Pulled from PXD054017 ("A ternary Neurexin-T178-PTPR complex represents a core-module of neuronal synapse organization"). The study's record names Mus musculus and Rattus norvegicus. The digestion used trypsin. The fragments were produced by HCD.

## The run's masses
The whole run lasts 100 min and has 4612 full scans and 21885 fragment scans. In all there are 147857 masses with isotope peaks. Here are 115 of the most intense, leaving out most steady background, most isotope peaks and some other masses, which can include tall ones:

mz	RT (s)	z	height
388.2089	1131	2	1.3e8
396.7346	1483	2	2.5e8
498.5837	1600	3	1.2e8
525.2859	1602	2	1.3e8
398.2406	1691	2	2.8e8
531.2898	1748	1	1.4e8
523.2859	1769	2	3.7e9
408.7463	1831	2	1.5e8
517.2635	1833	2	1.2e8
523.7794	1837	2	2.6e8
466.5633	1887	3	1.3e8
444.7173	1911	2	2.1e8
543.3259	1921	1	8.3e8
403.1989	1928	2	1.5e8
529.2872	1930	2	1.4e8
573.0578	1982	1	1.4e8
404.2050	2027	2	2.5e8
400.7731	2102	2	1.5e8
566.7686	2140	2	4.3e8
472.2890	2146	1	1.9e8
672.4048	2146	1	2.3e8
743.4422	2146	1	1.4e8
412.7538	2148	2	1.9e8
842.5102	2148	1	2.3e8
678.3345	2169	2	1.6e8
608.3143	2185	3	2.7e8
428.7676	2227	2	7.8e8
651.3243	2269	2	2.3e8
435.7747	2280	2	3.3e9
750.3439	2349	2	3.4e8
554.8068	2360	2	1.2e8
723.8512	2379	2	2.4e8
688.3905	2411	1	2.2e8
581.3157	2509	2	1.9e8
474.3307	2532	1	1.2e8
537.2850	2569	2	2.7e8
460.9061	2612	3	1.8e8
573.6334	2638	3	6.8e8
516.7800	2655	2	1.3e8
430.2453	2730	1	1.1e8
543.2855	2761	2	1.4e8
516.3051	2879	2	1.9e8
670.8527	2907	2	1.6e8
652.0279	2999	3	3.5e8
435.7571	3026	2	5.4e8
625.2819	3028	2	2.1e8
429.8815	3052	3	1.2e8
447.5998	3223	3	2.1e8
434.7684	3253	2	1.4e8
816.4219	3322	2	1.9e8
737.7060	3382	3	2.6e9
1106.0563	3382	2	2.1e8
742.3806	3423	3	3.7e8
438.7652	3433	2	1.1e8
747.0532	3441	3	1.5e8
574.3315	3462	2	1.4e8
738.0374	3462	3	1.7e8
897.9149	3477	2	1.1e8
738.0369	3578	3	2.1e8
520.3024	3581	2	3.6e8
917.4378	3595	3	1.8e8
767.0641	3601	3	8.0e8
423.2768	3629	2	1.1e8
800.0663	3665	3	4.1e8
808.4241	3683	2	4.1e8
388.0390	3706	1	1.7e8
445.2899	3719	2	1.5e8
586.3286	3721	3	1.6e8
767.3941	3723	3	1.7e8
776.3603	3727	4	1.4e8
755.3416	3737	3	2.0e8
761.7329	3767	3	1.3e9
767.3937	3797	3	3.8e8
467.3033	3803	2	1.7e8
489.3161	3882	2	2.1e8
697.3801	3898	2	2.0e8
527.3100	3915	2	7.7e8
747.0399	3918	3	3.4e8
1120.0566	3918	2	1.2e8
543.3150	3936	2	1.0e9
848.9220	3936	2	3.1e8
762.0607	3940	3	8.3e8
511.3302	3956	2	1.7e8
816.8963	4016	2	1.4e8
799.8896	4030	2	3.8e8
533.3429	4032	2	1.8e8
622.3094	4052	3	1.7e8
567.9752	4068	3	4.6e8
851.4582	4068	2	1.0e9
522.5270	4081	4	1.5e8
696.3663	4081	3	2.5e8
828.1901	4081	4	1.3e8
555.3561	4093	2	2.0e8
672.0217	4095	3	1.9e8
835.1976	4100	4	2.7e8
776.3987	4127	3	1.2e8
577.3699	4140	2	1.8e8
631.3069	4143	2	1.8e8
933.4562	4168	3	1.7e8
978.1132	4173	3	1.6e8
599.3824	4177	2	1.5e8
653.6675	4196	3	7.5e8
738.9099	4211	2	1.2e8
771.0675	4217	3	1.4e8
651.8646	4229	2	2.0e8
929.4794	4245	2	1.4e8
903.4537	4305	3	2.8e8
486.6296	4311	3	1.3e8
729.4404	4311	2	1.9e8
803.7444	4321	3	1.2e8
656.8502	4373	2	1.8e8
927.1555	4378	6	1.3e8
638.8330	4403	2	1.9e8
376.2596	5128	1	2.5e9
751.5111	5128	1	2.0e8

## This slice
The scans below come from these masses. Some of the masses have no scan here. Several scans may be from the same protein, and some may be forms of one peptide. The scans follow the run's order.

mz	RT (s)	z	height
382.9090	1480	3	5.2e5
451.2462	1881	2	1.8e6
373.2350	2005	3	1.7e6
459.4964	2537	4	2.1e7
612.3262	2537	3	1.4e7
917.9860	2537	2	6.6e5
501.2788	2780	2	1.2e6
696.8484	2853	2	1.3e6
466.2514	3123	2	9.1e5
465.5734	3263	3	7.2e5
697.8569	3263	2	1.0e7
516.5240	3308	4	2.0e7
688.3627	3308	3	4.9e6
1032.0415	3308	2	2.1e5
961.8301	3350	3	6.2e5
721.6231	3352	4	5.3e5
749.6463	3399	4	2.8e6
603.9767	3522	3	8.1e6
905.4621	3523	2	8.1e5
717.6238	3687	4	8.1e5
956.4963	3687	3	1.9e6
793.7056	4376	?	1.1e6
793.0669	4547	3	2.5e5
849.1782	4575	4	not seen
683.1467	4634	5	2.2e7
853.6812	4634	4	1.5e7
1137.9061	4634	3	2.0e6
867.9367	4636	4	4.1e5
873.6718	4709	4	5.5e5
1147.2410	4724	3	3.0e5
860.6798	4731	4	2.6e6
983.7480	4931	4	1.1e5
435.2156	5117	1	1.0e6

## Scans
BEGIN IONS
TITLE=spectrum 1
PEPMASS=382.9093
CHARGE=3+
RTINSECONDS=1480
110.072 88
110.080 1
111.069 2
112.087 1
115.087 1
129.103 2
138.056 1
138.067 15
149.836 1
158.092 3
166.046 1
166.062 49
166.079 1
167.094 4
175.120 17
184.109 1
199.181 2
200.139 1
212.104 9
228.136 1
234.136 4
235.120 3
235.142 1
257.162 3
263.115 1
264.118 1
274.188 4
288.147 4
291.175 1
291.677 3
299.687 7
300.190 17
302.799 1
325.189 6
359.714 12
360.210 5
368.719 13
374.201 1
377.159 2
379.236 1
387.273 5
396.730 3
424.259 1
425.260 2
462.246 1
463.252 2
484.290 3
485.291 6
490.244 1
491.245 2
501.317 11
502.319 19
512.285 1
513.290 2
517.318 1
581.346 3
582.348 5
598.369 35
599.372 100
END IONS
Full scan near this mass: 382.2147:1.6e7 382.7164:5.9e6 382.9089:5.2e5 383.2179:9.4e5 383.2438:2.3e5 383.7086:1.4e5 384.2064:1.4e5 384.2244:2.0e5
Top hit: LLKH(cam)PNIVR
How sure: fairly confident
Next best: none found
Fragment ions: 175.120 [y1 +R], 274.188 [y2 +V], 387.273 [y3 +I], 501.317 [y4 +N], 598.369 [y5 +P], 299.687 [y5++], 396.730 [y6++ +H(cam)], 517.318 [y8++ +LK], 158.092 [y1-NH3], 257.162 [y2-NH3], 484.290 [y4-NH3], 581.346 [y5-NH3], 291.175 [y5-NH3++], 199.181 [a2], 325.189 [internal PNI], 424.259 [internal PNIV], 110.072 [imm(H)], 112.087 [imm(R-NH3)]

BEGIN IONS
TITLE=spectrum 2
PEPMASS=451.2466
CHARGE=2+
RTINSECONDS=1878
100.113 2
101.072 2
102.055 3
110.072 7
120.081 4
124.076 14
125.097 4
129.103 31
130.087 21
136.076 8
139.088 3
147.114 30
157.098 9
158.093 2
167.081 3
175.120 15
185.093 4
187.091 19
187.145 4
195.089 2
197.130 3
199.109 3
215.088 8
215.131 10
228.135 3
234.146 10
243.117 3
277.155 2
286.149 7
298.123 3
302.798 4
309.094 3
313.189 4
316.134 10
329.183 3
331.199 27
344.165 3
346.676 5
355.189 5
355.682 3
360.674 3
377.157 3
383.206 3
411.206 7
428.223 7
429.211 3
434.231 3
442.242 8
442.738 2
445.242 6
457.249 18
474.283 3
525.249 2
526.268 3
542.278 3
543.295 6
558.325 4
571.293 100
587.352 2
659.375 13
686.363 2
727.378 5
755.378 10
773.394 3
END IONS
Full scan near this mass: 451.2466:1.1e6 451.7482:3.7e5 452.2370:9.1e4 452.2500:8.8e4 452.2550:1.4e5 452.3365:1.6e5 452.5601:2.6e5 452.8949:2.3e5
Top hit: no peptide assigned

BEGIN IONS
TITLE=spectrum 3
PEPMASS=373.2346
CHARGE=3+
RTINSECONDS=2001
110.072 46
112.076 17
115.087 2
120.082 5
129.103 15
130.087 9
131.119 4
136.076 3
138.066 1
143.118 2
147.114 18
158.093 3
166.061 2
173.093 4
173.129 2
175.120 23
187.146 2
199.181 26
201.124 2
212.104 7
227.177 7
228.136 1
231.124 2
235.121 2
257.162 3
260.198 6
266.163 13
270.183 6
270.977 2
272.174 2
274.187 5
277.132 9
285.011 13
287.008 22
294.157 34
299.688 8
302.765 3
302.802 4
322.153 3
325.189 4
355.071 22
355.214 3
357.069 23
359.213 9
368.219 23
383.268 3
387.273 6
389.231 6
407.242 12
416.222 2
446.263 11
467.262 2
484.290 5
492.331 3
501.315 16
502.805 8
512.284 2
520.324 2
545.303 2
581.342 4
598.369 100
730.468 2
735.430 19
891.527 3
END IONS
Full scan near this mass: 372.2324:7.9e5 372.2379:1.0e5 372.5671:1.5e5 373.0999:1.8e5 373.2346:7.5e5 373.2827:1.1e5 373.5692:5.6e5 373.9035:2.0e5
Relative to scan 1, the neutral mass is about 29.02 Da lighter. Shared peaks include that scan's y1, y2, y3, y4, y5 and y5++. Moved by the same mass, divided by the ion's charge: that scan's y8++ to 502.805.
Top hit: LLK(fo)HPNIVR
How sure: fairly confident
Next best: none found
Fragment ions: 175.120 [y1 +R], 274.187 [y2 +V], 387.273 [y3 +I], 501.315 [y4 +N], 598.369 [y5 +P], 299.688 [y5++], 735.430 [y6 +H], 368.219 [y6++], 891.527 [y7 +K(fo)], 446.263 [y7++], 502.805 [y8++ +L], 227.177 [b2 +LL], 383.268 [b3 +K(fo)], 520.324 [b4 +H], 158.093 [y1-NH3], 257.162 [y2-NH3], 484.290 [y4-NH3], 581.342 [y5-NH3], 199.181 [a2], 492.331 [a4], 212.104 [internal PN], 228.136 [internal NI], 235.121 [internal HP], 266.163 [internal K(fo)H-CO], 270.183 [internal LK(fo)], 294.157 [internal K(fo)H], 325.189 [internal PNI], 407.242 [internal LK(fo)H], 110.072 [imm(H)]

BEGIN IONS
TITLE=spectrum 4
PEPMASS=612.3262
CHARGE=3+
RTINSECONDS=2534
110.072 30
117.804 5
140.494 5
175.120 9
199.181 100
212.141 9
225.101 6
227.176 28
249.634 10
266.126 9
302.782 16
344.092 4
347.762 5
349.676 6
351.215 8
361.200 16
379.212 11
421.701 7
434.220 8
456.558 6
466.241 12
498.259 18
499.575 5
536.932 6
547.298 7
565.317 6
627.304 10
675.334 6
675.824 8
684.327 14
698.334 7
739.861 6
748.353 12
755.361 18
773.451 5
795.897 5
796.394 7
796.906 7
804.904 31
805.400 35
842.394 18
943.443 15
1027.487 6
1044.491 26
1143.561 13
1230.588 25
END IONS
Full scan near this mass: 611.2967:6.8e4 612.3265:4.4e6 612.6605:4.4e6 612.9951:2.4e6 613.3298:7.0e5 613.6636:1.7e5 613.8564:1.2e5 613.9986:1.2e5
Top hit: LILGAHSVTTSGAEHWR
How sure: confident
Next best: none found
Fragment ions: 175.120 [y1 +R], 361.200 [y2 +W], 498.259 [y3 +H], 249.634 [y3++], 627.304 [y4 +E], 698.334 [y5 +A], 349.676 [y5++], 755.361 [y6 +G], 842.394 [y7 +S], 421.701 [y7++], 943.443 [y8 +T], 1044.491 [y9 +T], 1143.561 [y10 +V], 1230.588 [y11 +S], 684.327 [y12++ +H], 748.353 [y14++ +GA], 804.904 [y15++ +L], 227.176 [b2 +LI], 675.824 [y12-NH3++], 795.897 [y15-H2O++], 796.394 [y15-NH3++], 199.181 [a2], 225.101 [internal HS], 266.126 [internal GAH], 379.212 [internal LGAH], 110.072 [imm(H)], 805.400 [y15++ M+1]

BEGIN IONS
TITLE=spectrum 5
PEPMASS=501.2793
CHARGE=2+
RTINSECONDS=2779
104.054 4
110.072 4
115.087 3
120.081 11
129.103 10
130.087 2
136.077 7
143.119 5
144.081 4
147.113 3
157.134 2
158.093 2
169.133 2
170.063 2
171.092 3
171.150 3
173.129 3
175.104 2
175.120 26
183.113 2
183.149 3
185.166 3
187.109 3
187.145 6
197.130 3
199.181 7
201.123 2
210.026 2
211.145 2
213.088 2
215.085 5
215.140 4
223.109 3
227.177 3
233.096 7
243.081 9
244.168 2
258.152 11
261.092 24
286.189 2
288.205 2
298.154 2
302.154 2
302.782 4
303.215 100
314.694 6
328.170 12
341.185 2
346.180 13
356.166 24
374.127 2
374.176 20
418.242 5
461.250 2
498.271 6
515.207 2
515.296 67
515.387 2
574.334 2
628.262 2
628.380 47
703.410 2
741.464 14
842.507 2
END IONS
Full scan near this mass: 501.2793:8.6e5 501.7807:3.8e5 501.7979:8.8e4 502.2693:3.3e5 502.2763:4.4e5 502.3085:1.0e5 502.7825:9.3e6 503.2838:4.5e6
Top hit: (fo)-MTILPDKR
How sure: fairly confident
Next best: none found
Fragment ions: 175.120 [y1 +R], 303.215 [y2 +K], 418.242 [y3 +D], 515.296 [y4 +P], 258.152 [y4++], 628.380 [y5 +L], 314.694 [y5++], 741.464 [y6 +I], 842.507 [y7 +T], 261.092 [b2 +(fo)-MT], 374.176 [b3 +I], 158.093 [y1-NH3], 286.189 [y2-NH3], 498.271 [y4-NH3], 243.081 [b2-H2O], 356.166 [b3-H2O], 233.096 [a2], 346.180 [a3], 183.149 [internal LP-CO], 187.145 [internal TI-CO], 197.130 [internal TI-H2O], 199.181 [internal IL-CO], 211.145 [internal LP], 213.088 [internal PD], 215.140 [internal TI], 227.177 [internal IL], 341.185 [internal PDK], 104.054 [imm(M)]

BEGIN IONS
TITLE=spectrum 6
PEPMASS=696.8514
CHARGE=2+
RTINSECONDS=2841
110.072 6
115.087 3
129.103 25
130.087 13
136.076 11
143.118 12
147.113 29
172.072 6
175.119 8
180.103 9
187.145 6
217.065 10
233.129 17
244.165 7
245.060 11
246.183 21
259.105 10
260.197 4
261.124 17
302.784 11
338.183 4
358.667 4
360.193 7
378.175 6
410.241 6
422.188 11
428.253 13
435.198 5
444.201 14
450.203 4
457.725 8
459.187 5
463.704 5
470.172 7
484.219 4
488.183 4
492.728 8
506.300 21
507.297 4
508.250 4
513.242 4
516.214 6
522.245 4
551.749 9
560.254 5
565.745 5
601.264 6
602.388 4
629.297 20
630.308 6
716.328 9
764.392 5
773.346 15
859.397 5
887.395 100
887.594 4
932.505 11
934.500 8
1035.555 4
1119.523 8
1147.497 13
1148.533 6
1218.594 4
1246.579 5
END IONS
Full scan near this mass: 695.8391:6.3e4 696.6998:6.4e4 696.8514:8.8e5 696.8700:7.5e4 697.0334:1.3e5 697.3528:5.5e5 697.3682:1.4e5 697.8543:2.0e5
Top hit: M(ox)D(-h2o)ITGLSGNPYVK
How sure: fairly confident
Next best: none found
Fragment ions: 147.113 [y1 +K], 246.183 [y2 +V], 506.300 [y4 +PY], 764.392 [y7 +SGN], 934.500 [y9 +GL], 1035.555 [y10 +T], 245.060 [b2 +M(ox)D(-h2o)], 459.187 [b4 +IT], 516.214 [b5 +G], 629.297 [b6 +L], 716.328 [b7 +S], 773.346 [b8 +G], 887.395 [b9 +N], 1147.497 [b11 +PY], 1246.579 [b12 +V], 129.103 [y1-H2O], 130.087 [y1-NH3], 217.065 [a2], 859.397 [a9], 172.072 [internal GN], 233.129 [internal PY-CO], 259.105 [internal SGN], 261.124 [internal PY], 360.193 [internal PYV], 136.076 [imm(Y)]

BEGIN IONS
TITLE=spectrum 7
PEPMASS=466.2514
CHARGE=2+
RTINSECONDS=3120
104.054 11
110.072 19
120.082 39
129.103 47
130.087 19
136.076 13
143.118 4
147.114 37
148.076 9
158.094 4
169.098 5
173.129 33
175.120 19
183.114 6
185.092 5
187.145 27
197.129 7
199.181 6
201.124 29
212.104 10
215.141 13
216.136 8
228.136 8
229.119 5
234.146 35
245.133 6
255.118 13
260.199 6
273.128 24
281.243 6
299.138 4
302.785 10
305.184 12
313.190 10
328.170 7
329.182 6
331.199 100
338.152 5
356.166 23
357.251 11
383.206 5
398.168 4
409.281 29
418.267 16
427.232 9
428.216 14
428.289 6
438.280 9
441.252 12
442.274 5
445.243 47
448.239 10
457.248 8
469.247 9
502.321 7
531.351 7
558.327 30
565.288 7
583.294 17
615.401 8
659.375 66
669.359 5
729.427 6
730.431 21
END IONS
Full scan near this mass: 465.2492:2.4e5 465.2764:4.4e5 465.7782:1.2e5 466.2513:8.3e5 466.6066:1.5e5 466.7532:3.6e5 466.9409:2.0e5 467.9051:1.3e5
Top hit: (fo)-MLTINPSK
How sure: fairly confident
Next best: none found
Fragment ions: 147.114 [y1 +K], 234.146 [y2 +S], 331.199 [y3 +P], 445.243 [y4 +N], 558.327 [y5 +I], 659.375 [y6 +T], 273.128 [b2 +(fo)-ML], 129.103 [y1-H2O], 130.087 [y1-NH3], 216.136 [y2-H2O], 313.190 [y3-H2O], 427.232 [y4-H2O], 428.216 [y4-NH3], 255.118 [b2-H2O], 356.166 [b3-H2O], 469.247 [b4-H2O], 583.294 [b5-H2O], 245.133 [a2], 457.248 [prec-H2O++], 185.092 [internal PS], 187.145 [internal LT-CO], 197.129 [internal LT-H2O], 212.104 [internal NP], 215.141 [internal LT], 228.136 [internal IN], 299.138 [internal NPS], 329.182 [internal TIN], 104.054 [imm(M)]

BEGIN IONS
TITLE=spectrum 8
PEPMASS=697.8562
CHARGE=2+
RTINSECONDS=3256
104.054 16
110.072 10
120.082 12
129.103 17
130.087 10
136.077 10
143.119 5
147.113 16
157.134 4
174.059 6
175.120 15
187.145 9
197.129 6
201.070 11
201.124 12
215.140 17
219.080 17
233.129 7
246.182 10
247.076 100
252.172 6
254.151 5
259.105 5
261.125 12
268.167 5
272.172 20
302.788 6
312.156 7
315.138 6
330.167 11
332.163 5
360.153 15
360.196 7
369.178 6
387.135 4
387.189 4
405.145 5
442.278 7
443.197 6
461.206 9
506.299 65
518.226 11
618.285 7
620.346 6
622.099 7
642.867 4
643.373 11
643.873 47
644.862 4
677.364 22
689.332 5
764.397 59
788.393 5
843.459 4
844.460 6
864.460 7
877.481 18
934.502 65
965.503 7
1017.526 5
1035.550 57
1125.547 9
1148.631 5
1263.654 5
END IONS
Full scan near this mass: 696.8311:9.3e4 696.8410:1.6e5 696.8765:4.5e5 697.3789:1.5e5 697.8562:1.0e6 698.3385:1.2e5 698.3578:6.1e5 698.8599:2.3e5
Relative to scan 6, this peptide measures about 2.01 Da heavier. Shared peaks include that scan's y1, y2, y4, y7, y9 and y10. Moved by the same mass: that scan's b2 to 247.076, b4 to 461.206, b5 to 518.226.
Top hit: MDITGLSGNPYVK
How sure: confident
Next best: none found
Fragment ions: 147.113 [y1 +K], 246.182 [y2 +V], 506.299 [y4 +PY], 620.346 [y5 +N], 677.364 [y6 +G], 764.397 [y7 +S], 877.481 [y8 +L], 934.502 [y9 +G], 1035.550 [y10 +T], 1148.631 [y11 +I], 1263.654 [y12 +D], 247.076 [b2 +MD], 461.206 [b4 +IT], 518.226 [b5 +G], 129.103 [y1-H2O], 130.087 [y1-NH3], 443.197 [b4-H2O], 219.080 [a2], 332.163 [a3], 187.145 [internal IT-CO], 197.129 [internal IT-H2O], 201.124 [internal LS], 215.140 [internal IT], 233.129 [internal PY-CO], 259.105 [internal SGN], 261.125 [internal PY], 312.156 [internal DIT-H2O], 330.167 [internal DIT], 387.189 [internal DITG], 104.054 [imm(M)], 136.077 [imm(Y)]

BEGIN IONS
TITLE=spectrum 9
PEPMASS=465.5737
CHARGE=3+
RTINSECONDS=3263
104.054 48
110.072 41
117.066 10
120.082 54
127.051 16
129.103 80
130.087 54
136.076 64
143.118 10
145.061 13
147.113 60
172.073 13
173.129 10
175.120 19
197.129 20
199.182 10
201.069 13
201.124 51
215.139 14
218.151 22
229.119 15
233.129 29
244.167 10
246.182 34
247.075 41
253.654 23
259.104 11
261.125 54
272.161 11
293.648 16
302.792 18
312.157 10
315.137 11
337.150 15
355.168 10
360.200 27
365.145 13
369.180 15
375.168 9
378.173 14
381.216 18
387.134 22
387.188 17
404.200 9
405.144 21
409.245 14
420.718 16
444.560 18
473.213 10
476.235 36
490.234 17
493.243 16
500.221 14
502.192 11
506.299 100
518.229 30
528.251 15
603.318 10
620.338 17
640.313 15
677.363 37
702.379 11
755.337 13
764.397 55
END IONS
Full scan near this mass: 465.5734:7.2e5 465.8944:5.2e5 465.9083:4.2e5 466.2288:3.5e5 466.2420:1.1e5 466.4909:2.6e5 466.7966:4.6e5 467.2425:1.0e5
The same neutral mass as scan 8, in a different charge state and at about the same time. Recurring here: that scan's b2, b5, y1, y2, y4, y5, y6 and y7.
Top hit: MDITGLSGNPYVK
How sure: confident
Next best: none found
Fragment ions: 147.113 [y1 +K], 246.182 [y2 +V], 409.245 [y3 +Y], 506.299 [y4 +P], 253.654 [y4++], 620.338 [y5 +N], 677.363 [y6 +G], 764.397 [y7 +S], 247.075 [b2 +MD], 518.229 [b5 +ITG], 129.103 [y1-H2O], 130.087 [y1-NH3], 603.318 [y5-NH3], 500.221 [b5-H2O], 490.234 [a5], 259.104 [internal SGN], 272.161 [internal ITG], 375.168 [internal NPY], 387.188 [internal DITG], 104.054 [imm(M)], 136.076 [imm(Y)]

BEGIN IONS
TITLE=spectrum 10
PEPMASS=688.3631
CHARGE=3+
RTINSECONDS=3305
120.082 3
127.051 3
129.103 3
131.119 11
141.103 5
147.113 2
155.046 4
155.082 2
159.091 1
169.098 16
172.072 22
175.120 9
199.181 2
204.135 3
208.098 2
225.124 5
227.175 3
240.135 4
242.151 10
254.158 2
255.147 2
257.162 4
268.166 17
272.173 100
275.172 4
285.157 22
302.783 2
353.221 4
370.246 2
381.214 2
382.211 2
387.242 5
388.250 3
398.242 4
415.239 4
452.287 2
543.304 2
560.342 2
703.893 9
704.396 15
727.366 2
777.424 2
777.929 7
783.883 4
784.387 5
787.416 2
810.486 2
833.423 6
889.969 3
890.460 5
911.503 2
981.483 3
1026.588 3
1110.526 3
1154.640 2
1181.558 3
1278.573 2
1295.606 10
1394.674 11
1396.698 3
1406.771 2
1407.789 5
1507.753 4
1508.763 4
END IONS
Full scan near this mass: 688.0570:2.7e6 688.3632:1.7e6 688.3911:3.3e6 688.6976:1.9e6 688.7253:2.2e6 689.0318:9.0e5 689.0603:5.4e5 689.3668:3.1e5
Top hit: GNLLVNAESGLLSHDRDPR
How sure: fairly confident
Next best: none found
Fragment ions: 175.120 [y1 +R], 272.173 [y2 +P], 543.304 [y4 +RD], 783.883 [y14++], 833.423 [y15++ +V], 889.969 [y16++ +L], 172.072 [b2 +GN], 285.157 [b3 +L], 398.242 [b4 +L], 255.147 [y2-NH3], 155.046 [b2-NH3], 381.214 [b4-NH3], 257.162 [a3], 370.246 [a4], 199.181 [internal LL-CO], 227.175 [internal LL], 784.387 [y14++ M+1]

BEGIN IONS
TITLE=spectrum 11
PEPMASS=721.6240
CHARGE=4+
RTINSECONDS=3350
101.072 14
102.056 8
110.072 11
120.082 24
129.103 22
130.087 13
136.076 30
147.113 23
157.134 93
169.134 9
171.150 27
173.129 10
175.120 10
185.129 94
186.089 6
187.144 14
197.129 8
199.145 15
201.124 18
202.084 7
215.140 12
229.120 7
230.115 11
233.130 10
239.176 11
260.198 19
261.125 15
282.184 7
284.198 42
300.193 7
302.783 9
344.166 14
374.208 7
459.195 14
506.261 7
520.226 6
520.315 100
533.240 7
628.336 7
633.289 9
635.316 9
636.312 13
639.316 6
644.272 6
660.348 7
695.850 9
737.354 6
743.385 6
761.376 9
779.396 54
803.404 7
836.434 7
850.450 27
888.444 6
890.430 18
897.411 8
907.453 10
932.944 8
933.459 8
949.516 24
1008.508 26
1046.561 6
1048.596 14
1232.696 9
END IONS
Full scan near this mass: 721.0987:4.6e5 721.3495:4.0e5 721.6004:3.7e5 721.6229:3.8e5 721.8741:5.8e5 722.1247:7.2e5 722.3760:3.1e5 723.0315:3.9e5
Top hit: ALVVTIQEAHGLPVM(ox)DGQTQGSDPYIK
How sure: fairly confident
Next best: none found
Fragment ions: 147.113 [y1 +K], 260.198 [y2 +I], 520.315 [y4 +PY], 779.396 [y7 +GSD], 907.453 [y8 +Q], 1008.508 [y9 +T], 185.129 [b2 +AL], 284.198 [b3 +V], 1232.696 [b12], 129.103 [y1-H2O], 130.087 [y1-NH3], 890.430 [y8-NH3], 157.134 [a2], 169.134 [internal PV-CO], 171.150 [internal VV-CO], 173.129 [internal VT-CO], 186.089 [internal GQ], 187.144 [internal TI-CO], 197.129 [internal PV], 199.145 [internal VV], 201.124 [internal VT], 215.140 [internal TI], 230.115 [internal QT], 233.130 [internal PY-CO], 261.125 [internal PY], 282.184 [internal VVT-H2O], 300.193 [internal VVT], 344.166 [internal PVM(ox)], 374.208 [internal PYI], 459.195 [internal PVM(ox)D], 644.272 [internal PVM(ox)DGQ], 101.072 [imm(Q)], 102.056 [imm(E)], 110.072 [imm(H)], 136.076 [imm(Y)]

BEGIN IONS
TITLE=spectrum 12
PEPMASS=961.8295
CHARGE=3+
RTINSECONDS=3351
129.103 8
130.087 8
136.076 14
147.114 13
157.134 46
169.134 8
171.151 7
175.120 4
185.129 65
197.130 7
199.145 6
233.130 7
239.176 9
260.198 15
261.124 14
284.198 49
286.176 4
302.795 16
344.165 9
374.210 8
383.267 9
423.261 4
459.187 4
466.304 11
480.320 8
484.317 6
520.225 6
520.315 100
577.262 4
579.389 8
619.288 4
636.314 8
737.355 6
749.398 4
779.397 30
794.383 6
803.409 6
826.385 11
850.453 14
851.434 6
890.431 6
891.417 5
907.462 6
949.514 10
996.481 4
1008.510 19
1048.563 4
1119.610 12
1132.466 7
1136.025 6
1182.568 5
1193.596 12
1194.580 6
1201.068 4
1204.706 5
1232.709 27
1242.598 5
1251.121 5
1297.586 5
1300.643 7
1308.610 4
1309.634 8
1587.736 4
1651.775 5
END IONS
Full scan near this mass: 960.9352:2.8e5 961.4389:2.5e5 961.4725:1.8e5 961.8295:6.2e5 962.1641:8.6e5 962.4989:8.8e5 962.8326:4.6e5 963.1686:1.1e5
Same neutral mass as scan 11, in a different charge state and at about the same time. Shared peaks include scan 11's b3, b12, y1, y2, y4, y7, y8 and y9.
Top hit: ALVVTIQEAHGLPVM(ox)DGQTQGSDPYIK
How sure: confident
Next best: none found
Fragment ions: 147.114 [y1 +K], 260.198 [y2 +I], 423.261 [y3 +Y], 520.315 [y4 +P], 779.397 [y7 +GSD], 907.462 [y8 +Q], 1008.510 [y9 +T], 1193.596 [y11 +GQ], 1308.610 [y12 +D], 1651.775 [y15 +PVM(ox)], 826.385 [y15++], 1251.121 [y23++], 1300.643 [y24++ +V], 185.129 [b2 +AL], 284.198 [b3 +V], 383.267 [b4 +V], 484.317 [b5 +T], 1119.610 [b11], 1232.709 [b12 +L], 1182.568 [b23++], 129.103 [y1-H2O], 130.087 [y1-NH3], 890.431 [y8-NH3], 1242.598 [y23-NH3++], 466.304 [b5-H2O], 579.389 [b6-H2O], 157.134 [a2], 1204.706 [a12], 169.134 [internal PV-CO], 171.151 [internal VV-CO], 197.130 [internal PV], 199.145 [internal VV], 233.130 [internal PY-CO], 261.124 [internal PY], 344.165 [internal PVM(ox)], 374.210 [internal PYI], 136.076 [imm(Y)]

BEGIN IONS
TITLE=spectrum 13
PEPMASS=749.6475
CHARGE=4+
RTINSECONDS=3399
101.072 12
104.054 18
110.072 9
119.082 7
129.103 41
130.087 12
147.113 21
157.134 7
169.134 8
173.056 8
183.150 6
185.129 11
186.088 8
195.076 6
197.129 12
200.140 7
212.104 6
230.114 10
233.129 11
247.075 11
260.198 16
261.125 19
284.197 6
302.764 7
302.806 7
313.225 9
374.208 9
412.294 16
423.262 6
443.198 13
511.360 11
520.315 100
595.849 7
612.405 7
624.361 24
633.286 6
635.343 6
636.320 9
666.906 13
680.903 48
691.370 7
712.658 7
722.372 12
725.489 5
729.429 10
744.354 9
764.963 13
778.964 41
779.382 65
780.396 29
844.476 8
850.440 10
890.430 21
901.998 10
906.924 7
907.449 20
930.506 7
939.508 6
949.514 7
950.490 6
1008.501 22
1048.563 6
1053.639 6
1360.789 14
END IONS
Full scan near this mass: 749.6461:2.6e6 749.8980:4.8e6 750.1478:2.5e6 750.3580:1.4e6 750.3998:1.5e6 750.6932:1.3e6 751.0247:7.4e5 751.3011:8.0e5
Against scan 11, the neutral mass is about 112.09 Da heavier. Shared peaks include scan 11's y1, y2, y4, y8 and y9.
Top hit: KALVVTIQEAHGLPVMDGQTQGSDPYIK
How sure: confident
Next best: none found
Fragment ions: 147.113 [y1 +K], 260.198 [y2 +I], 423.262 [y3 +Y], 520.315 [y4 +P], 635.343 [y5 +D], 722.372 [y6 +S], 907.449 [y8 +QG], 1008.501 [y9 +T], 200.140 [b2 +KA], 313.225 [b3 +L], 412.294 [b4 +V], 511.360 [b5 +V], 612.405 [b6 +T], 725.489 [b7 +I], 1053.639 [b10 +QEA], 595.849 [b11++ +H], 624.361 [b12++ +G], 1360.789 [b13 +L], 680.903 [b13++], 729.429 [b14++ +P], 778.964 [b15++ +V], 844.476 [b16++ +M], 901.998 [b17++ +D], 930.506 [b18++ +G], 950.490 [b27+++], 129.103 [y1-H2O], 130.087 [y1-NH3], 890.430 [y8-NH3], 157.134 [internal AL-CO], 169.134 [internal PV-CO], 173.056 [internal DG], 185.129 [internal AL], 186.088 [internal GQ], 197.129 [internal PV], 212.104 [internal QT-H2O], 230.114 [internal QT], 233.129 [internal PY-CO], 247.075 [internal MD], 261.125 [internal PY], 284.197 [internal ALV], 374.208 [internal PYI], 443.198 [internal PVMD], 101.072 [imm(Q)], 104.054 [imm(M)], 110.072 [imm(H)]

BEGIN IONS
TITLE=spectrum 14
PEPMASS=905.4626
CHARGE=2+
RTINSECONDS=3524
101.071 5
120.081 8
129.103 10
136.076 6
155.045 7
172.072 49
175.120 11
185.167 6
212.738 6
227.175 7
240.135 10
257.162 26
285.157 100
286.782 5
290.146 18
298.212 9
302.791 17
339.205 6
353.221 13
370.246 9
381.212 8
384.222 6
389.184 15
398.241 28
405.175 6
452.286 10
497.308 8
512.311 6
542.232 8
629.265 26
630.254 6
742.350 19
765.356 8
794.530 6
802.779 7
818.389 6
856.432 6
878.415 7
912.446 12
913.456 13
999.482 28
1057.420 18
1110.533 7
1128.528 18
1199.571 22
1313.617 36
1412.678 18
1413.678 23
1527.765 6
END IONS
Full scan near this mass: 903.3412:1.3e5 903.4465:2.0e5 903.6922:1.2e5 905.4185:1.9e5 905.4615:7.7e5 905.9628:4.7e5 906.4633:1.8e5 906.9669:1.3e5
Against scan 10, this peptide measures about 253.16 Da lighter. Shared peaks include that scan's b2, b3 and b4. Moved by the same mass: scan 10's y4 to 290.146 (y2 here).
Top hit: GNLLVNAESGLLSHDRD
How sure: confident
Next best: none found
Fragment ions: 290.146 [y2 +RD], 405.175 [y3 +D], 542.232 [y4 +H], 629.265 [y5 +S], 742.350 [y6 +L], 912.446 [y8 +GL], 999.482 [y9 +S], 1128.528 [y10 +E], 1199.571 [y11 +A], 1313.617 [y12 +N], 1412.678 [y13 +V], 172.072 [b2 +GN], 285.157 [b3 +L], 398.241 [b4 +L], 497.308 [b5 +V], 1110.533 [y10-H2O], 155.045 [b2-NH3], 381.212 [b4-NH3], 257.162 [a3], 370.246 [a4], 227.175 [internal LL], 913.456 [y8 M+1], 1413.678 [y13 M+1]

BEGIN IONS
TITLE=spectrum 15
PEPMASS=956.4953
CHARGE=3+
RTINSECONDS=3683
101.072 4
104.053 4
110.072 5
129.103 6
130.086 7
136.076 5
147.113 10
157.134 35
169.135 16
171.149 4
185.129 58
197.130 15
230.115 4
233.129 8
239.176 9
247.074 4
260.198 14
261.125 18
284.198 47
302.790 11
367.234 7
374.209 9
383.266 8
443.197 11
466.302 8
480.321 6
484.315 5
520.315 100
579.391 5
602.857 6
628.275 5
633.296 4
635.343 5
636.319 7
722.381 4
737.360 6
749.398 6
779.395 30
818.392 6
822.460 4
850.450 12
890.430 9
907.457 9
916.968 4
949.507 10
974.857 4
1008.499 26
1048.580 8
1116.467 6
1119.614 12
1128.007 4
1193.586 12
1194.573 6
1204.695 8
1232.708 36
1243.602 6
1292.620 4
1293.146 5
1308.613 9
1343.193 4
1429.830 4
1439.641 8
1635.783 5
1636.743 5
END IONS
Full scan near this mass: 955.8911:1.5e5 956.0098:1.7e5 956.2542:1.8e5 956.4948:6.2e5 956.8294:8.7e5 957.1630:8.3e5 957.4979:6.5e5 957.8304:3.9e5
Relative to scan 12, this peptide measures about 16.00 Da lighter. Recurring here: that scan's y1, y2, y4, y7, y8, y9, y11 and y12. Shifted by that mass, divided by the ion's charge: that scan's y15 to 1635.783, y15++ to 818.392.
Top hit: ALVVTIQEAHGLPVMDGQTQGSDPYIK
How sure: confident
Next best: none found
Fragment ions: 147.113 [y1 +K], 260.198 [y2 +I], 520.315 [y4 +PY], 635.343 [y5 +D], 722.381 [y6 +S], 779.395 [y7 +G], 907.457 [y8 +Q], 1008.499 [y9 +T], 1193.586 [y11 +GQ], 1308.613 [y12 +D], 1439.641 [y13 +M], 1635.783 [y15 +PV], 818.392 [y15++], 185.129 [b2 +AL], 284.198 [b3 +V], 383.266 [b4 +V], 484.315 [b5 +T], 1119.614 [b11], 1232.708 [b12 +L], 129.103 [y1-H2O], 130.086 [y1-NH3], 890.430 [y8-NH3], 466.302 [b5-H2O], 579.391 [b6-H2O], 157.134 [a2], 169.135 [internal PV-CO], 197.130 [internal PV], 230.115 [internal QT], 233.129 [internal PY-CO], 247.074 [internal MD], 261.125 [internal PY], 367.234 [internal GLPV], 374.209 [internal PYI], 443.197 [internal PVMD], 628.275 [internal PVMDGQ], 101.072 [imm(Q)], 104.053 [imm(M)], 110.072 [imm(H)], 136.076 [imm(Y)]

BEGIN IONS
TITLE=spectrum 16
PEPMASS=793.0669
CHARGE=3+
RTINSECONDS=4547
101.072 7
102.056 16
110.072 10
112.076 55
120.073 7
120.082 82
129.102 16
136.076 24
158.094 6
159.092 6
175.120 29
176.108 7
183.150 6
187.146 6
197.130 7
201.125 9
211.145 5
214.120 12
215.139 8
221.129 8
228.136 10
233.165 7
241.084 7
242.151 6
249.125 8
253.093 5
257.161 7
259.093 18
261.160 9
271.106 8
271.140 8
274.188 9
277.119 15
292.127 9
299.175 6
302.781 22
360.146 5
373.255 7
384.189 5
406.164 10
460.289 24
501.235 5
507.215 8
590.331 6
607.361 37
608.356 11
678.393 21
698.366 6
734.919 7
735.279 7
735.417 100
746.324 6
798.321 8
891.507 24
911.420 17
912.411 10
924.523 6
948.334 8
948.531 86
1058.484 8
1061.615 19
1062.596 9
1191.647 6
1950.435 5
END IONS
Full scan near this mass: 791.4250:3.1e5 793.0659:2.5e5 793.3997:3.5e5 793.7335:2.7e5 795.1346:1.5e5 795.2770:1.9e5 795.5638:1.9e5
Top hit: FTEEYQLFEELGK(fo)GAFSVVR
How sure: fairly confident
Next best: none found
Fragment ions: 175.120 [y1 +R], 274.188 [y2 +V], 373.255 [y3 +V], 460.289 [y4 +S], 607.361 [y5 +F], 678.393 [y6 +A], 735.417 [y7 +G], 891.507 [y8 +K(fo)], 948.531 [y9 +G], 1061.615 [y10 +L], 249.125 [b2 +FT], 507.215 [b4 +EE], 798.321 [b6 +YQ], 911.420 [b7 +L], 1058.484 [b8 +F], 158.094 [y1-NH3], 257.161 [y2-NH3], 590.331 [y5-NH3], 221.129 [a2], 214.120 [internal GK(fo)], 233.165 [internal LF-CO], 241.084 [internal EE-H2O], 242.151 [internal QL], 259.093 [internal EE], 261.160 [internal LF], 271.140 [internal GK(fo)G], 277.119 [internal FE], 406.164 [internal FEE], 101.072 [imm(Q)], 102.056 [imm(E)], 120.082 [imm(F)], 136.076 [imm(Y)]

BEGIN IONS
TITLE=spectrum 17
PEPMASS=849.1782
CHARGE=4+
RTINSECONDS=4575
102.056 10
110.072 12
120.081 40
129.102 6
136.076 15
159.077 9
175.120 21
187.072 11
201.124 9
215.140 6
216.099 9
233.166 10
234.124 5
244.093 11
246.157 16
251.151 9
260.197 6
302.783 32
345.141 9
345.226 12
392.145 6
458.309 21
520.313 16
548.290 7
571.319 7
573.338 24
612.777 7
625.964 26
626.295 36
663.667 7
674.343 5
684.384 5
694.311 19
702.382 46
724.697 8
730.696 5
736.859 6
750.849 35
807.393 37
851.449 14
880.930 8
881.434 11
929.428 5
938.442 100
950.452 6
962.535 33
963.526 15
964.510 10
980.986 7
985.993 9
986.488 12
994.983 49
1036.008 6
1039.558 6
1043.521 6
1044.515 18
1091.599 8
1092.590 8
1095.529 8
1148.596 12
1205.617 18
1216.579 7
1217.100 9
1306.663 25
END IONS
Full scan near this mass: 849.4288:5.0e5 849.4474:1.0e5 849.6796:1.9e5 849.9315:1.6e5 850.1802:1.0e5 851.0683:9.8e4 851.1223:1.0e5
Top hit: LHD(-h2o)SISEEGHHYLIFDLVTGGELFEDIVAR
How sure: doubtful
Next best: LHDS(-h2o)ISEEGHHYLIFDLVTGGELFEDIVAR (doubtful); LHDSISEE(-h2o)GHHYLIFDLVTGGELFEDIVAR (doubtful); LHDSISE(-h2o)EGHHYLIFDLVTGGELFEDIVAR (doubtful)
Too few site-determining ions to place the modification firmly.
Fragment ions (best match): 175.120 [y1 +R], 246.157 [y2 +A], 345.226 [y3 +V], 458.309 [y4 +I], 573.338 [y5 +D], 702.382 [y6 +E], 962.535 [y8 +LF], 1148.596 [y10 +GE], 1205.617 [y11 +G], 1306.663 [y12 +T], 251.151 [b2 +LH], 548.290 [b5 +D(-h2o)SI], 612.777 [b11++], 694.311 [b12++ +Y], 750.849 [b13++ +L], 807.393 [b14++ +I], 880.930 [b15++ +F], 938.442 [b16++ +D], 625.964 [b16+++], 994.983 [b17++ +L], 663.667 [b17+++], 1044.515 [b18++ +V], 1216.579 [b22++], 929.428 [b16-H2O++], 159.077 [internal TG], 187.072 [internal EG], 201.124 [internal SI], 216.099 [internal TGG], 244.093 [internal GGE], 345.141 [internal TGGE], 392.145 [internal FED], 102.056 [imm(E)], 110.072 [imm(H)], 120.081 [imm(F)], 136.076 [imm(Y)], 626.295 [b16+++ M+1], 881.434 [b15++ M+1]

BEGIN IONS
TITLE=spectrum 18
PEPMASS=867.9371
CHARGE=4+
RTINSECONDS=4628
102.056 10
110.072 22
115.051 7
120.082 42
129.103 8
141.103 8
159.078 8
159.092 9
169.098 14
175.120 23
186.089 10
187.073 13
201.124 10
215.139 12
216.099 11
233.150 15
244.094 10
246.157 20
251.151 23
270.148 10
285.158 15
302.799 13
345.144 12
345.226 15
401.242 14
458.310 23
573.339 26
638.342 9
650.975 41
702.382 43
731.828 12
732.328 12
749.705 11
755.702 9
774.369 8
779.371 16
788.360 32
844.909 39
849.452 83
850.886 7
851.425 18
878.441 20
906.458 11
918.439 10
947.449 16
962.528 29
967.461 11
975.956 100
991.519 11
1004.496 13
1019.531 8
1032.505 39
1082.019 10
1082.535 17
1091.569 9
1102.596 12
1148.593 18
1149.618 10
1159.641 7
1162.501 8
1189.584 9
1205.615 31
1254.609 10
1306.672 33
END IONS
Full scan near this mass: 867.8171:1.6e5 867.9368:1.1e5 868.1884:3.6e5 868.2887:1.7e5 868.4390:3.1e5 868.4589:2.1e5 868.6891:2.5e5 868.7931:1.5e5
Top hit: LHDSISEEGH(cam)HYLIFDLVTGGELFEDIVAR
How sure: doubtful
Next best: LHDSISEEGHH(cam)YLIFDLVTGGELFEDIVAR (doubtful); LHDSISE(cam)EGHHYLIFDLVTGGELFEDIVAR (doubtful); LHDSISEE(cam)GHHYLIFDLVTGGELFEDIVAR (doubtful)
Too few site-determining ions to place the modification firmly.
Fragment ions (best match): 175.120 [y1 +R], 246.157 [y2 +A], 345.226 [y3 +V], 458.310 [y4 +I], 573.339 [y5 +D], 702.382 [y6 +E], 849.452 [y7 +F], 962.528 [y8 +L], 1091.569 [y9 +E], 1148.593 [y10 +G], 1205.615 [y11 +G], 1306.672 [y12 +T], 251.151 [b2 +LH], 1162.501 [b10], 731.828 [b12++ +HY], 788.360 [b13++ +L], 844.909 [b14++ +I], 918.439 [b15++ +F], 975.956 [b16++ +D], 650.975 [b16+++], 1032.505 [b17++ +L], 1082.019 [b18++ +V], 774.369 [b20+++ +TG], 1189.584 [b21++ +G], 779.371 [b13-H2O++], 115.051 [internal GG], 159.078 [internal TG], 187.073 [internal EG], 201.124 [internal SI], 216.099 [internal TGG], 244.094 [internal GGE], 345.144 [internal TGGE], 102.056 [imm(E)], 110.072 [imm(H)], 120.082 [imm(F)], 732.328 [b12++ M+1]

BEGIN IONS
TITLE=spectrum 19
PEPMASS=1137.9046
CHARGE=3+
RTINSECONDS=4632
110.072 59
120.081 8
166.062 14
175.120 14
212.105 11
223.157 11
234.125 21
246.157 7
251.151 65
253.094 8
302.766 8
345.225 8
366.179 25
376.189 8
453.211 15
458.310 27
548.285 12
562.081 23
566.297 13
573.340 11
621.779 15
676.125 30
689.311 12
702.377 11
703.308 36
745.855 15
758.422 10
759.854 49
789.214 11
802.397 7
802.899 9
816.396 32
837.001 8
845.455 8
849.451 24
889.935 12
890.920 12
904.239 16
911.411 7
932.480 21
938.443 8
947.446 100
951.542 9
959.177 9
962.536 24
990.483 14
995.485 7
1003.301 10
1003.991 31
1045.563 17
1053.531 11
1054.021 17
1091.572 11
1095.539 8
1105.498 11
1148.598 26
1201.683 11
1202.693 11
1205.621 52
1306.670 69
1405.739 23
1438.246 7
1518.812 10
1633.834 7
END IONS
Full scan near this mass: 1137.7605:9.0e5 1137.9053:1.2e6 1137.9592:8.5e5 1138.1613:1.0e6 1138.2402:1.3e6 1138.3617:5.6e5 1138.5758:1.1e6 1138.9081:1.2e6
Top hit: LHDSISEEGHHYLIFDLVTGGELFEDIVAR
How sure: confident
Next best: none found
Fragment ions: 175.120 [y1 +R], 246.157 [y2 +A], 345.225 [y3 +V], 458.310 [y4 +I], 573.340 [y5 +D], 702.377 [y6 +E], 849.451 [y7 +F], 962.536 [y8 +L], 1091.572 [y9 +E], 1148.598 [y10 +G], 1205.621 [y11 +G], 1306.670 [y12 +T], 1405.739 [y13 +V], 1518.812 [y14 +L], 1633.834 [y15 +D], 251.151 [b2 +LH], 366.179 [b3 +D], 453.211 [b4 +S], 566.297 [b5 +I], 911.411 [b8 +SEE], 1105.498 [b10 +GH], 621.779 [b11++ +H], 703.308 [b12++ +Y], 759.854 [b13++ +L], 816.396 [b14++ +I], 889.935 [b15++ +F], 947.446 [b16++ +D], 1003.991 [b17++ +L], 1053.531 [b18++ +V], 548.285 [b5-H2O], 938.443 [b16-H2O++], 223.157 [a2], 253.094 [internal HD], 376.189 [internal IFD], 110.072 [imm(H)], 120.081 [imm(F)]

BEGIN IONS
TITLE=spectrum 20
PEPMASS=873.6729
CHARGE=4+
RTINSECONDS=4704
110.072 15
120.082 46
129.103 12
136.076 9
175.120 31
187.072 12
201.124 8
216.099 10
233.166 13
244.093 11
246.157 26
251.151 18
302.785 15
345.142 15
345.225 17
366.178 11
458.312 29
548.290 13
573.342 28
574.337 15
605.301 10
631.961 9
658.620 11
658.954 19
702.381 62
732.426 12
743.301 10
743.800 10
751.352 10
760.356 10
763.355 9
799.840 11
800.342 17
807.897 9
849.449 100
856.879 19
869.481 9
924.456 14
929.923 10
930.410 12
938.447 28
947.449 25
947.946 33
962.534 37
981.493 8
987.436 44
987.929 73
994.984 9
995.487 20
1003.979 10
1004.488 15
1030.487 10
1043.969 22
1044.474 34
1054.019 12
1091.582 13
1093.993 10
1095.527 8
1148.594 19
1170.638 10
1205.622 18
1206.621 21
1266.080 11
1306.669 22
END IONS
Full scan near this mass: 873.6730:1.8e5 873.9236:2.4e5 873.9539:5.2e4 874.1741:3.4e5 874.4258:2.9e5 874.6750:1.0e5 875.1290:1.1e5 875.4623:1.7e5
Relative to scan 19, this peptide measures about 79.97 Da heavier. Recurring here: scan 19's y5, y6, y7, y8, y9, y10, y11 and y12. Moved by the same mass, divided by the ion's charge: scan 19's b12++ to 743.301, b13++ to 799.840, b15++ to 929.923, b16++ to 987.436, b17++ to 1043.969.
Top hit: LHDS(ph)ISEEGHHYLIFDLVTGGELFEDIVAR
How sure: tentative
Next best: LHDSIS(ph)EEGHHYLIFDLVTGGELFEDIVAR (doubtful)
Too few site-determining ions to place the modification firmly.
Fragment ions (best match): 175.120 [y1 +R], 246.157 [y2 +A], 345.225 [y3 +V], 458.312 [y4 +I], 573.342 [y5 +D], 702.381 [y6 +E], 849.449 [y7 +F], 962.534 [y8 +L], 1091.582 [y9 +E], 1148.594 [y10 +G], 1205.622 [y11 +G], 1306.669 [y12 +T], 251.151 [b2 +LH], 366.178 [b3 +D], 743.301 [b12++], 799.840 [b13++ +L], 929.923 [b15++ +IF], 987.436 [b16++ +D], 658.620 [b16+++], 1043.969 [b17++ +L], 548.290 [b5-H3PO4], 938.447 [b16-H3PO4++], 994.984 [b17-H3PO4++], 187.072 [internal EG], 201.124 [internal IS], 216.099 [internal TGG], 244.093 [internal GGE], 345.142 [internal TGGE], 110.072 [imm(H)], 120.082 [imm(F)], 136.076 [imm(Y)], 658.954 [b16+++ M+1], 743.800 [b12++ M+1], 800.342 [b13++ M+1], 987.929 [b16++ M+1], 995.487 [b17-H3PO4++ M+1], 1044.474 [b17++ M+1], 1206.621 [y11 M+1]

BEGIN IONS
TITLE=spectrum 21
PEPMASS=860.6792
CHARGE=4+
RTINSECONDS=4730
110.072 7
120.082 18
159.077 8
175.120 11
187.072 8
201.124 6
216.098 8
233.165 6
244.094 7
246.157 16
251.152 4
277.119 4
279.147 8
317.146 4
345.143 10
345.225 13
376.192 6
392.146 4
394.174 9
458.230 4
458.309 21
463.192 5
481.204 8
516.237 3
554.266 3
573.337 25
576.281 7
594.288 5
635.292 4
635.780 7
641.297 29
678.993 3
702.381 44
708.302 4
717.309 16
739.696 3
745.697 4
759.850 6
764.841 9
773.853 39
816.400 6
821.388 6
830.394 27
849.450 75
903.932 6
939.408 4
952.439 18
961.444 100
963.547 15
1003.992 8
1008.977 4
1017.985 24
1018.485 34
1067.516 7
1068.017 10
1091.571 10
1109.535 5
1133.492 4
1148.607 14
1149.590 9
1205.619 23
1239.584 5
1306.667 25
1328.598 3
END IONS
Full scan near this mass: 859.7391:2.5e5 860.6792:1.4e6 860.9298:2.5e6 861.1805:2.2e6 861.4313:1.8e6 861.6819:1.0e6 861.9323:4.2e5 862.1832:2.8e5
Relative to scan 19, this peptide measures about 28.00 Da heavier. Recurring here: that scan's y4, y5, y6, y7, y9, y10, y11 and y12. Shifted by that mass: that scan's b2 to 279.147, b3 to 394.174, b4 to 481.204, b5 to 594.288, b8 to 939.408.
Top hit: (fo)-LHDSISEEGHHYLIFDLVTGGELFEDIVAR
How sure: leaning
Next best: none found
Fragment ions: 175.120 [y1 +R], 246.157 [y2 +A], 345.225 [y3 +V], 458.309 [y4 +I], 573.337 [y5 +D], 702.381 [y6 +E], 849.450 [y7 +F], 1091.571 [y9 +EL], 1148.607 [y10 +G], 1205.619 [y11 +G], 1306.667 [y12 +T], 279.147 [b2 +(fo)-LH], 394.174 [b3 +D], 481.204 [b4 +S], 594.288 [b5 +I], 939.408 [b8 +SEE], 1133.492 [b10 +GH], 635.780 [b11++ +H], 717.309 [b12++ +Y], 773.853 [b13++ +L], 516.237 [b13+++], 830.394 [b14++ +I], 903.932 [b15++ +F], 961.444 [b16++ +D], 641.297 [b16+++], 1017.985 [b17++ +L], 678.993 [b17+++], 1067.516 [b18++ +V], 745.697 [b19+++ +T], 1239.584 [b22++ +GGE], 463.192 [b4-H2O], 576.281 [b5-H2O], 708.302 [b12-H2O++], 764.841 [b13-H2O++], 821.388 [b14-H2O++], 952.439 [b16-H2O++], 1008.977 [b17-H2O++], 251.152 [a2], 159.077 [internal TG], 187.072 [internal EG], 201.124 [internal SI], 216.098 [internal TGG], 244.094 [internal GGE], 277.119 [internal FE], 345.143 [internal TGGE], 392.146 [internal FED], 110.072 [imm(H)], 120.082 [imm(F)], 1018.485 [b17++ M+1], 1068.017 [b18++ M+1]

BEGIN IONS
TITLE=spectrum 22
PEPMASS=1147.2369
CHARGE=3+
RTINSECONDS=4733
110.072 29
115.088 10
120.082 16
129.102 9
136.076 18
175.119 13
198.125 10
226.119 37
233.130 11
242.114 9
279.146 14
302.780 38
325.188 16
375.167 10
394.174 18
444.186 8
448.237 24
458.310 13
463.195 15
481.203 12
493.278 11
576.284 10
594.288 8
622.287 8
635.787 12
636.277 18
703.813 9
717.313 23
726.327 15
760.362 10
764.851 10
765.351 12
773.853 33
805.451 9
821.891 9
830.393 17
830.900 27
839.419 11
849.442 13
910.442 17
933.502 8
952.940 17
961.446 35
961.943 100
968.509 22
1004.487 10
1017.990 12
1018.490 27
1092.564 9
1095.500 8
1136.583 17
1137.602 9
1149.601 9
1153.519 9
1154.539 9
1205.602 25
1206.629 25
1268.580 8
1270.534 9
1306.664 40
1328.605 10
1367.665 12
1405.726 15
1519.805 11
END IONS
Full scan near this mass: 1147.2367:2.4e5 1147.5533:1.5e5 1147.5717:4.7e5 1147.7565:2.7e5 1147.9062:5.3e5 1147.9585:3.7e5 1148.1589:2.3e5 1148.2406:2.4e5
Against scan 19, the neutral mass is about 28.00 Da heavier. Shared peaks include that scan's y1, y4, y7, y11, y12 and y13. Moved by the same mass, divided by the ion's charge: scan 19's b2 to 279.146, b3 to 394.174, b4 to 481.203, b5 to 594.288, b11++ to 635.787.
Top hit: (fo)-LHDSISEEGHHYLIFDLVTGGELFEDIVAR
How sure: fairly confident
Next best: none found
Fragment ions: 175.119 [y1 +R], 458.310 [y4 +IVA], 849.442 [y7 +FED], 1205.602 [y11], 1306.664 [y12 +T], 1405.726 [y13 +V], 279.146 [b2 +(fo)-LH], 394.174 [b3 +D], 481.203 [b4 +S], 594.288 [b5 +I], 1270.534 [b11], 635.787 [b11++], 717.313 [b12++ +Y], 773.853 [b13++ +L], 830.393 [b14++ +I], 961.446 [b16++ +FD], 1017.990 [b17++ +L], 463.195 [b4-H2O], 576.284 [b5-H2O], 764.851 [b13-H2O++], 110.072 [imm(H)], 120.082 [imm(F)], 136.076 [imm(Y)], 765.351 [b13-H2O++ M+1], 830.900 [b14++ M+1], 1018.490 [b17++ M+1]

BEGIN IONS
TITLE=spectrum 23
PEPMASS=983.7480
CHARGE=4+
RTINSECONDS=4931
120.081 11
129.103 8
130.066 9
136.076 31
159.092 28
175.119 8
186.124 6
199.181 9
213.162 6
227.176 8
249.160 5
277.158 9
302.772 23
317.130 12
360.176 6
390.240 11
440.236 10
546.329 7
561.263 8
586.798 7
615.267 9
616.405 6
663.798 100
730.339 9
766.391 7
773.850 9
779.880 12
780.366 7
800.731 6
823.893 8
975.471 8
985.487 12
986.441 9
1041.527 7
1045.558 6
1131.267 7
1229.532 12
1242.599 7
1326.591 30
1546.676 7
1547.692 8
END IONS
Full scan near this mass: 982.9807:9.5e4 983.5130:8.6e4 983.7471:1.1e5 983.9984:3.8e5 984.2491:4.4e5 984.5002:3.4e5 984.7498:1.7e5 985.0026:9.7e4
Top hit: DPYGKPVDLWAC(cam)GVILYILLVGYPPFWDEDQHR
How sure: fairly confident
Next best: none found
Fragment ions: 175.119 [y1 +R], 440.236 [y3 +QH], 1229.532 [y9], 615.267 [y9++], 1326.591 [y10 +P], 663.798 [y10++], 1546.676 [y12 +GY], 773.850 [y12++], 561.263 [b5], 985.487 [b9], 1242.599 [b11 +WA], 730.339 [b13++ +C(cam)G], 779.880 [b14++ +V], 186.124 [internal GK], 199.181 [internal IL-CO], 213.162 [internal VI], 227.176 [internal IL], 249.160 [internal LY-CO], 277.158 [internal LY], 317.130 [internal C(cam)GV], 390.240 [internal ILY], 120.081 [imm(F)], 136.076 [imm(Y)], 159.092 [imm(W)], 1547.692 [y12 M+1]

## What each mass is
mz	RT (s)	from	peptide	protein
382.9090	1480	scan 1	LLKH(cam)PNIVR	Camk2a (or a close relative)
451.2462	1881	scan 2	unknown	-
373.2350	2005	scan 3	LLK(fo)HPNIVR	Camk2a (or a close relative)
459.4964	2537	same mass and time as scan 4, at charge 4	LILGAHSVTTSGAEHWR	Syt11
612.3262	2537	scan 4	LILGAHSVTTSGAEHWR	Syt11
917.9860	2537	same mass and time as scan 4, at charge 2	LILGAHSVTTSGAEHWR	Syt11
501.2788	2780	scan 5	(fo)-MTILPDKR	Syt11
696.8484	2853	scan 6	M(ox)D(-h2o)ITGLSGNPYVK	Syt11
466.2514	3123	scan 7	(fo)-MLTINPSK	Camk2a
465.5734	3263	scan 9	MDITGLSGNPYVK	Syt11
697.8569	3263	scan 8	MDITGLSGNPYVK	Syt11
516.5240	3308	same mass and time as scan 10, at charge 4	GNLLVNAESGLLSHDRDPR	Syt11
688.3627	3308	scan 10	GNLLVNAESGLLSHDRDPR	Syt11
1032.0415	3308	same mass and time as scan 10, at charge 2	GNLLVNAESGLLSHDRDPR	Syt11
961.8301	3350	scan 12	ALVVTIQEAHGLPVM(ox)DGQTQGSDPYIK	Syt11
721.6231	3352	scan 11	ALVVTIQEAHGLPVM(ox)DGQTQGSDPYIK	Syt11
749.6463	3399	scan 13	KALVVTIQEAHGLPVMDGQTQGSDPYIK	Syt11
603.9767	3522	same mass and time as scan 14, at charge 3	GNLLVNAESGLLSHDRD	Syt11
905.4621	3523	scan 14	GNLLVNAESGLLSHDRD	Syt11
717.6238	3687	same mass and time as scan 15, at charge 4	ALVVTIQEAHGLPVMDGQTQGSDPYIK	Syt11
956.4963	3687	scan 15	ALVVTIQEAHGLPVMDGQTQGSDPYIK	Syt11
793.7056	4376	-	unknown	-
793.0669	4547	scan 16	FTEEYQLFEELGK(fo)GAFSVVR	Camk2a
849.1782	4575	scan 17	LHD(-h2o)SISEEGHHYLIFDLVTGGELFEDIVAR (only a guess)	Camk2a, if the peptide is right
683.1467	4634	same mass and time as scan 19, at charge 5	LHDSISEEGHHYLIFDLVTGGELFEDIVAR	Camk2a
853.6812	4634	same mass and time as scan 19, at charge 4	LHDSISEEGHHYLIFDLVTGGELFEDIVAR	Camk2a
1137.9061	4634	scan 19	LHDSISEEGHHYLIFDLVTGGELFEDIVAR	Camk2a
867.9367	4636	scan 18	LHDSISEEGH(cam)HYLIFDLVTGGELFEDIVAR (only a guess)	Camk2a, if the peptide is right
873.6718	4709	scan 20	LHDS(ph)ISEEGHHYLIFDLVTGGELFEDIVAR (site uncertain)	Camk2a
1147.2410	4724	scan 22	(fo)-LHDSISEEGHHYLIFDLVTGGELFEDIVAR	Camk2a
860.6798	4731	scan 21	(fo)-LHDSISEEGHHYLIFDLVTGGELFEDIVAR (uncertain)	Camk2a, if the peptide is right
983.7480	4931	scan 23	DPYGKPVDLWAC(cam)GVILYILLVGYPPFWDEDQHR	Camk2a
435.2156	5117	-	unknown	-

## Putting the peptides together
- Scans 1, 3, 7, 16, 19, 20, 22 and 23: 5 peptides of Calcium/calmodulin-dependent protein kinase type II subunit alpha (Camk2a, P11798, Mus musculus). These scans cover residues 9-28, 66-104, 188-220 and 251-258 of its 478 residues. 1 of the peptides could also come from a close relative. Scans 17, 18 and 21 may belong here too.
- Scans 4, 5, 6, 8, 9, 10, 11, 12, 13, 14 and 15: 7 peptides of Synaptotagmin-11 (Syt11, O08835, Rattus norvegicus). These scans cover residues 92-110, 171-206, 320-332 and 395-411 of its 430 residues.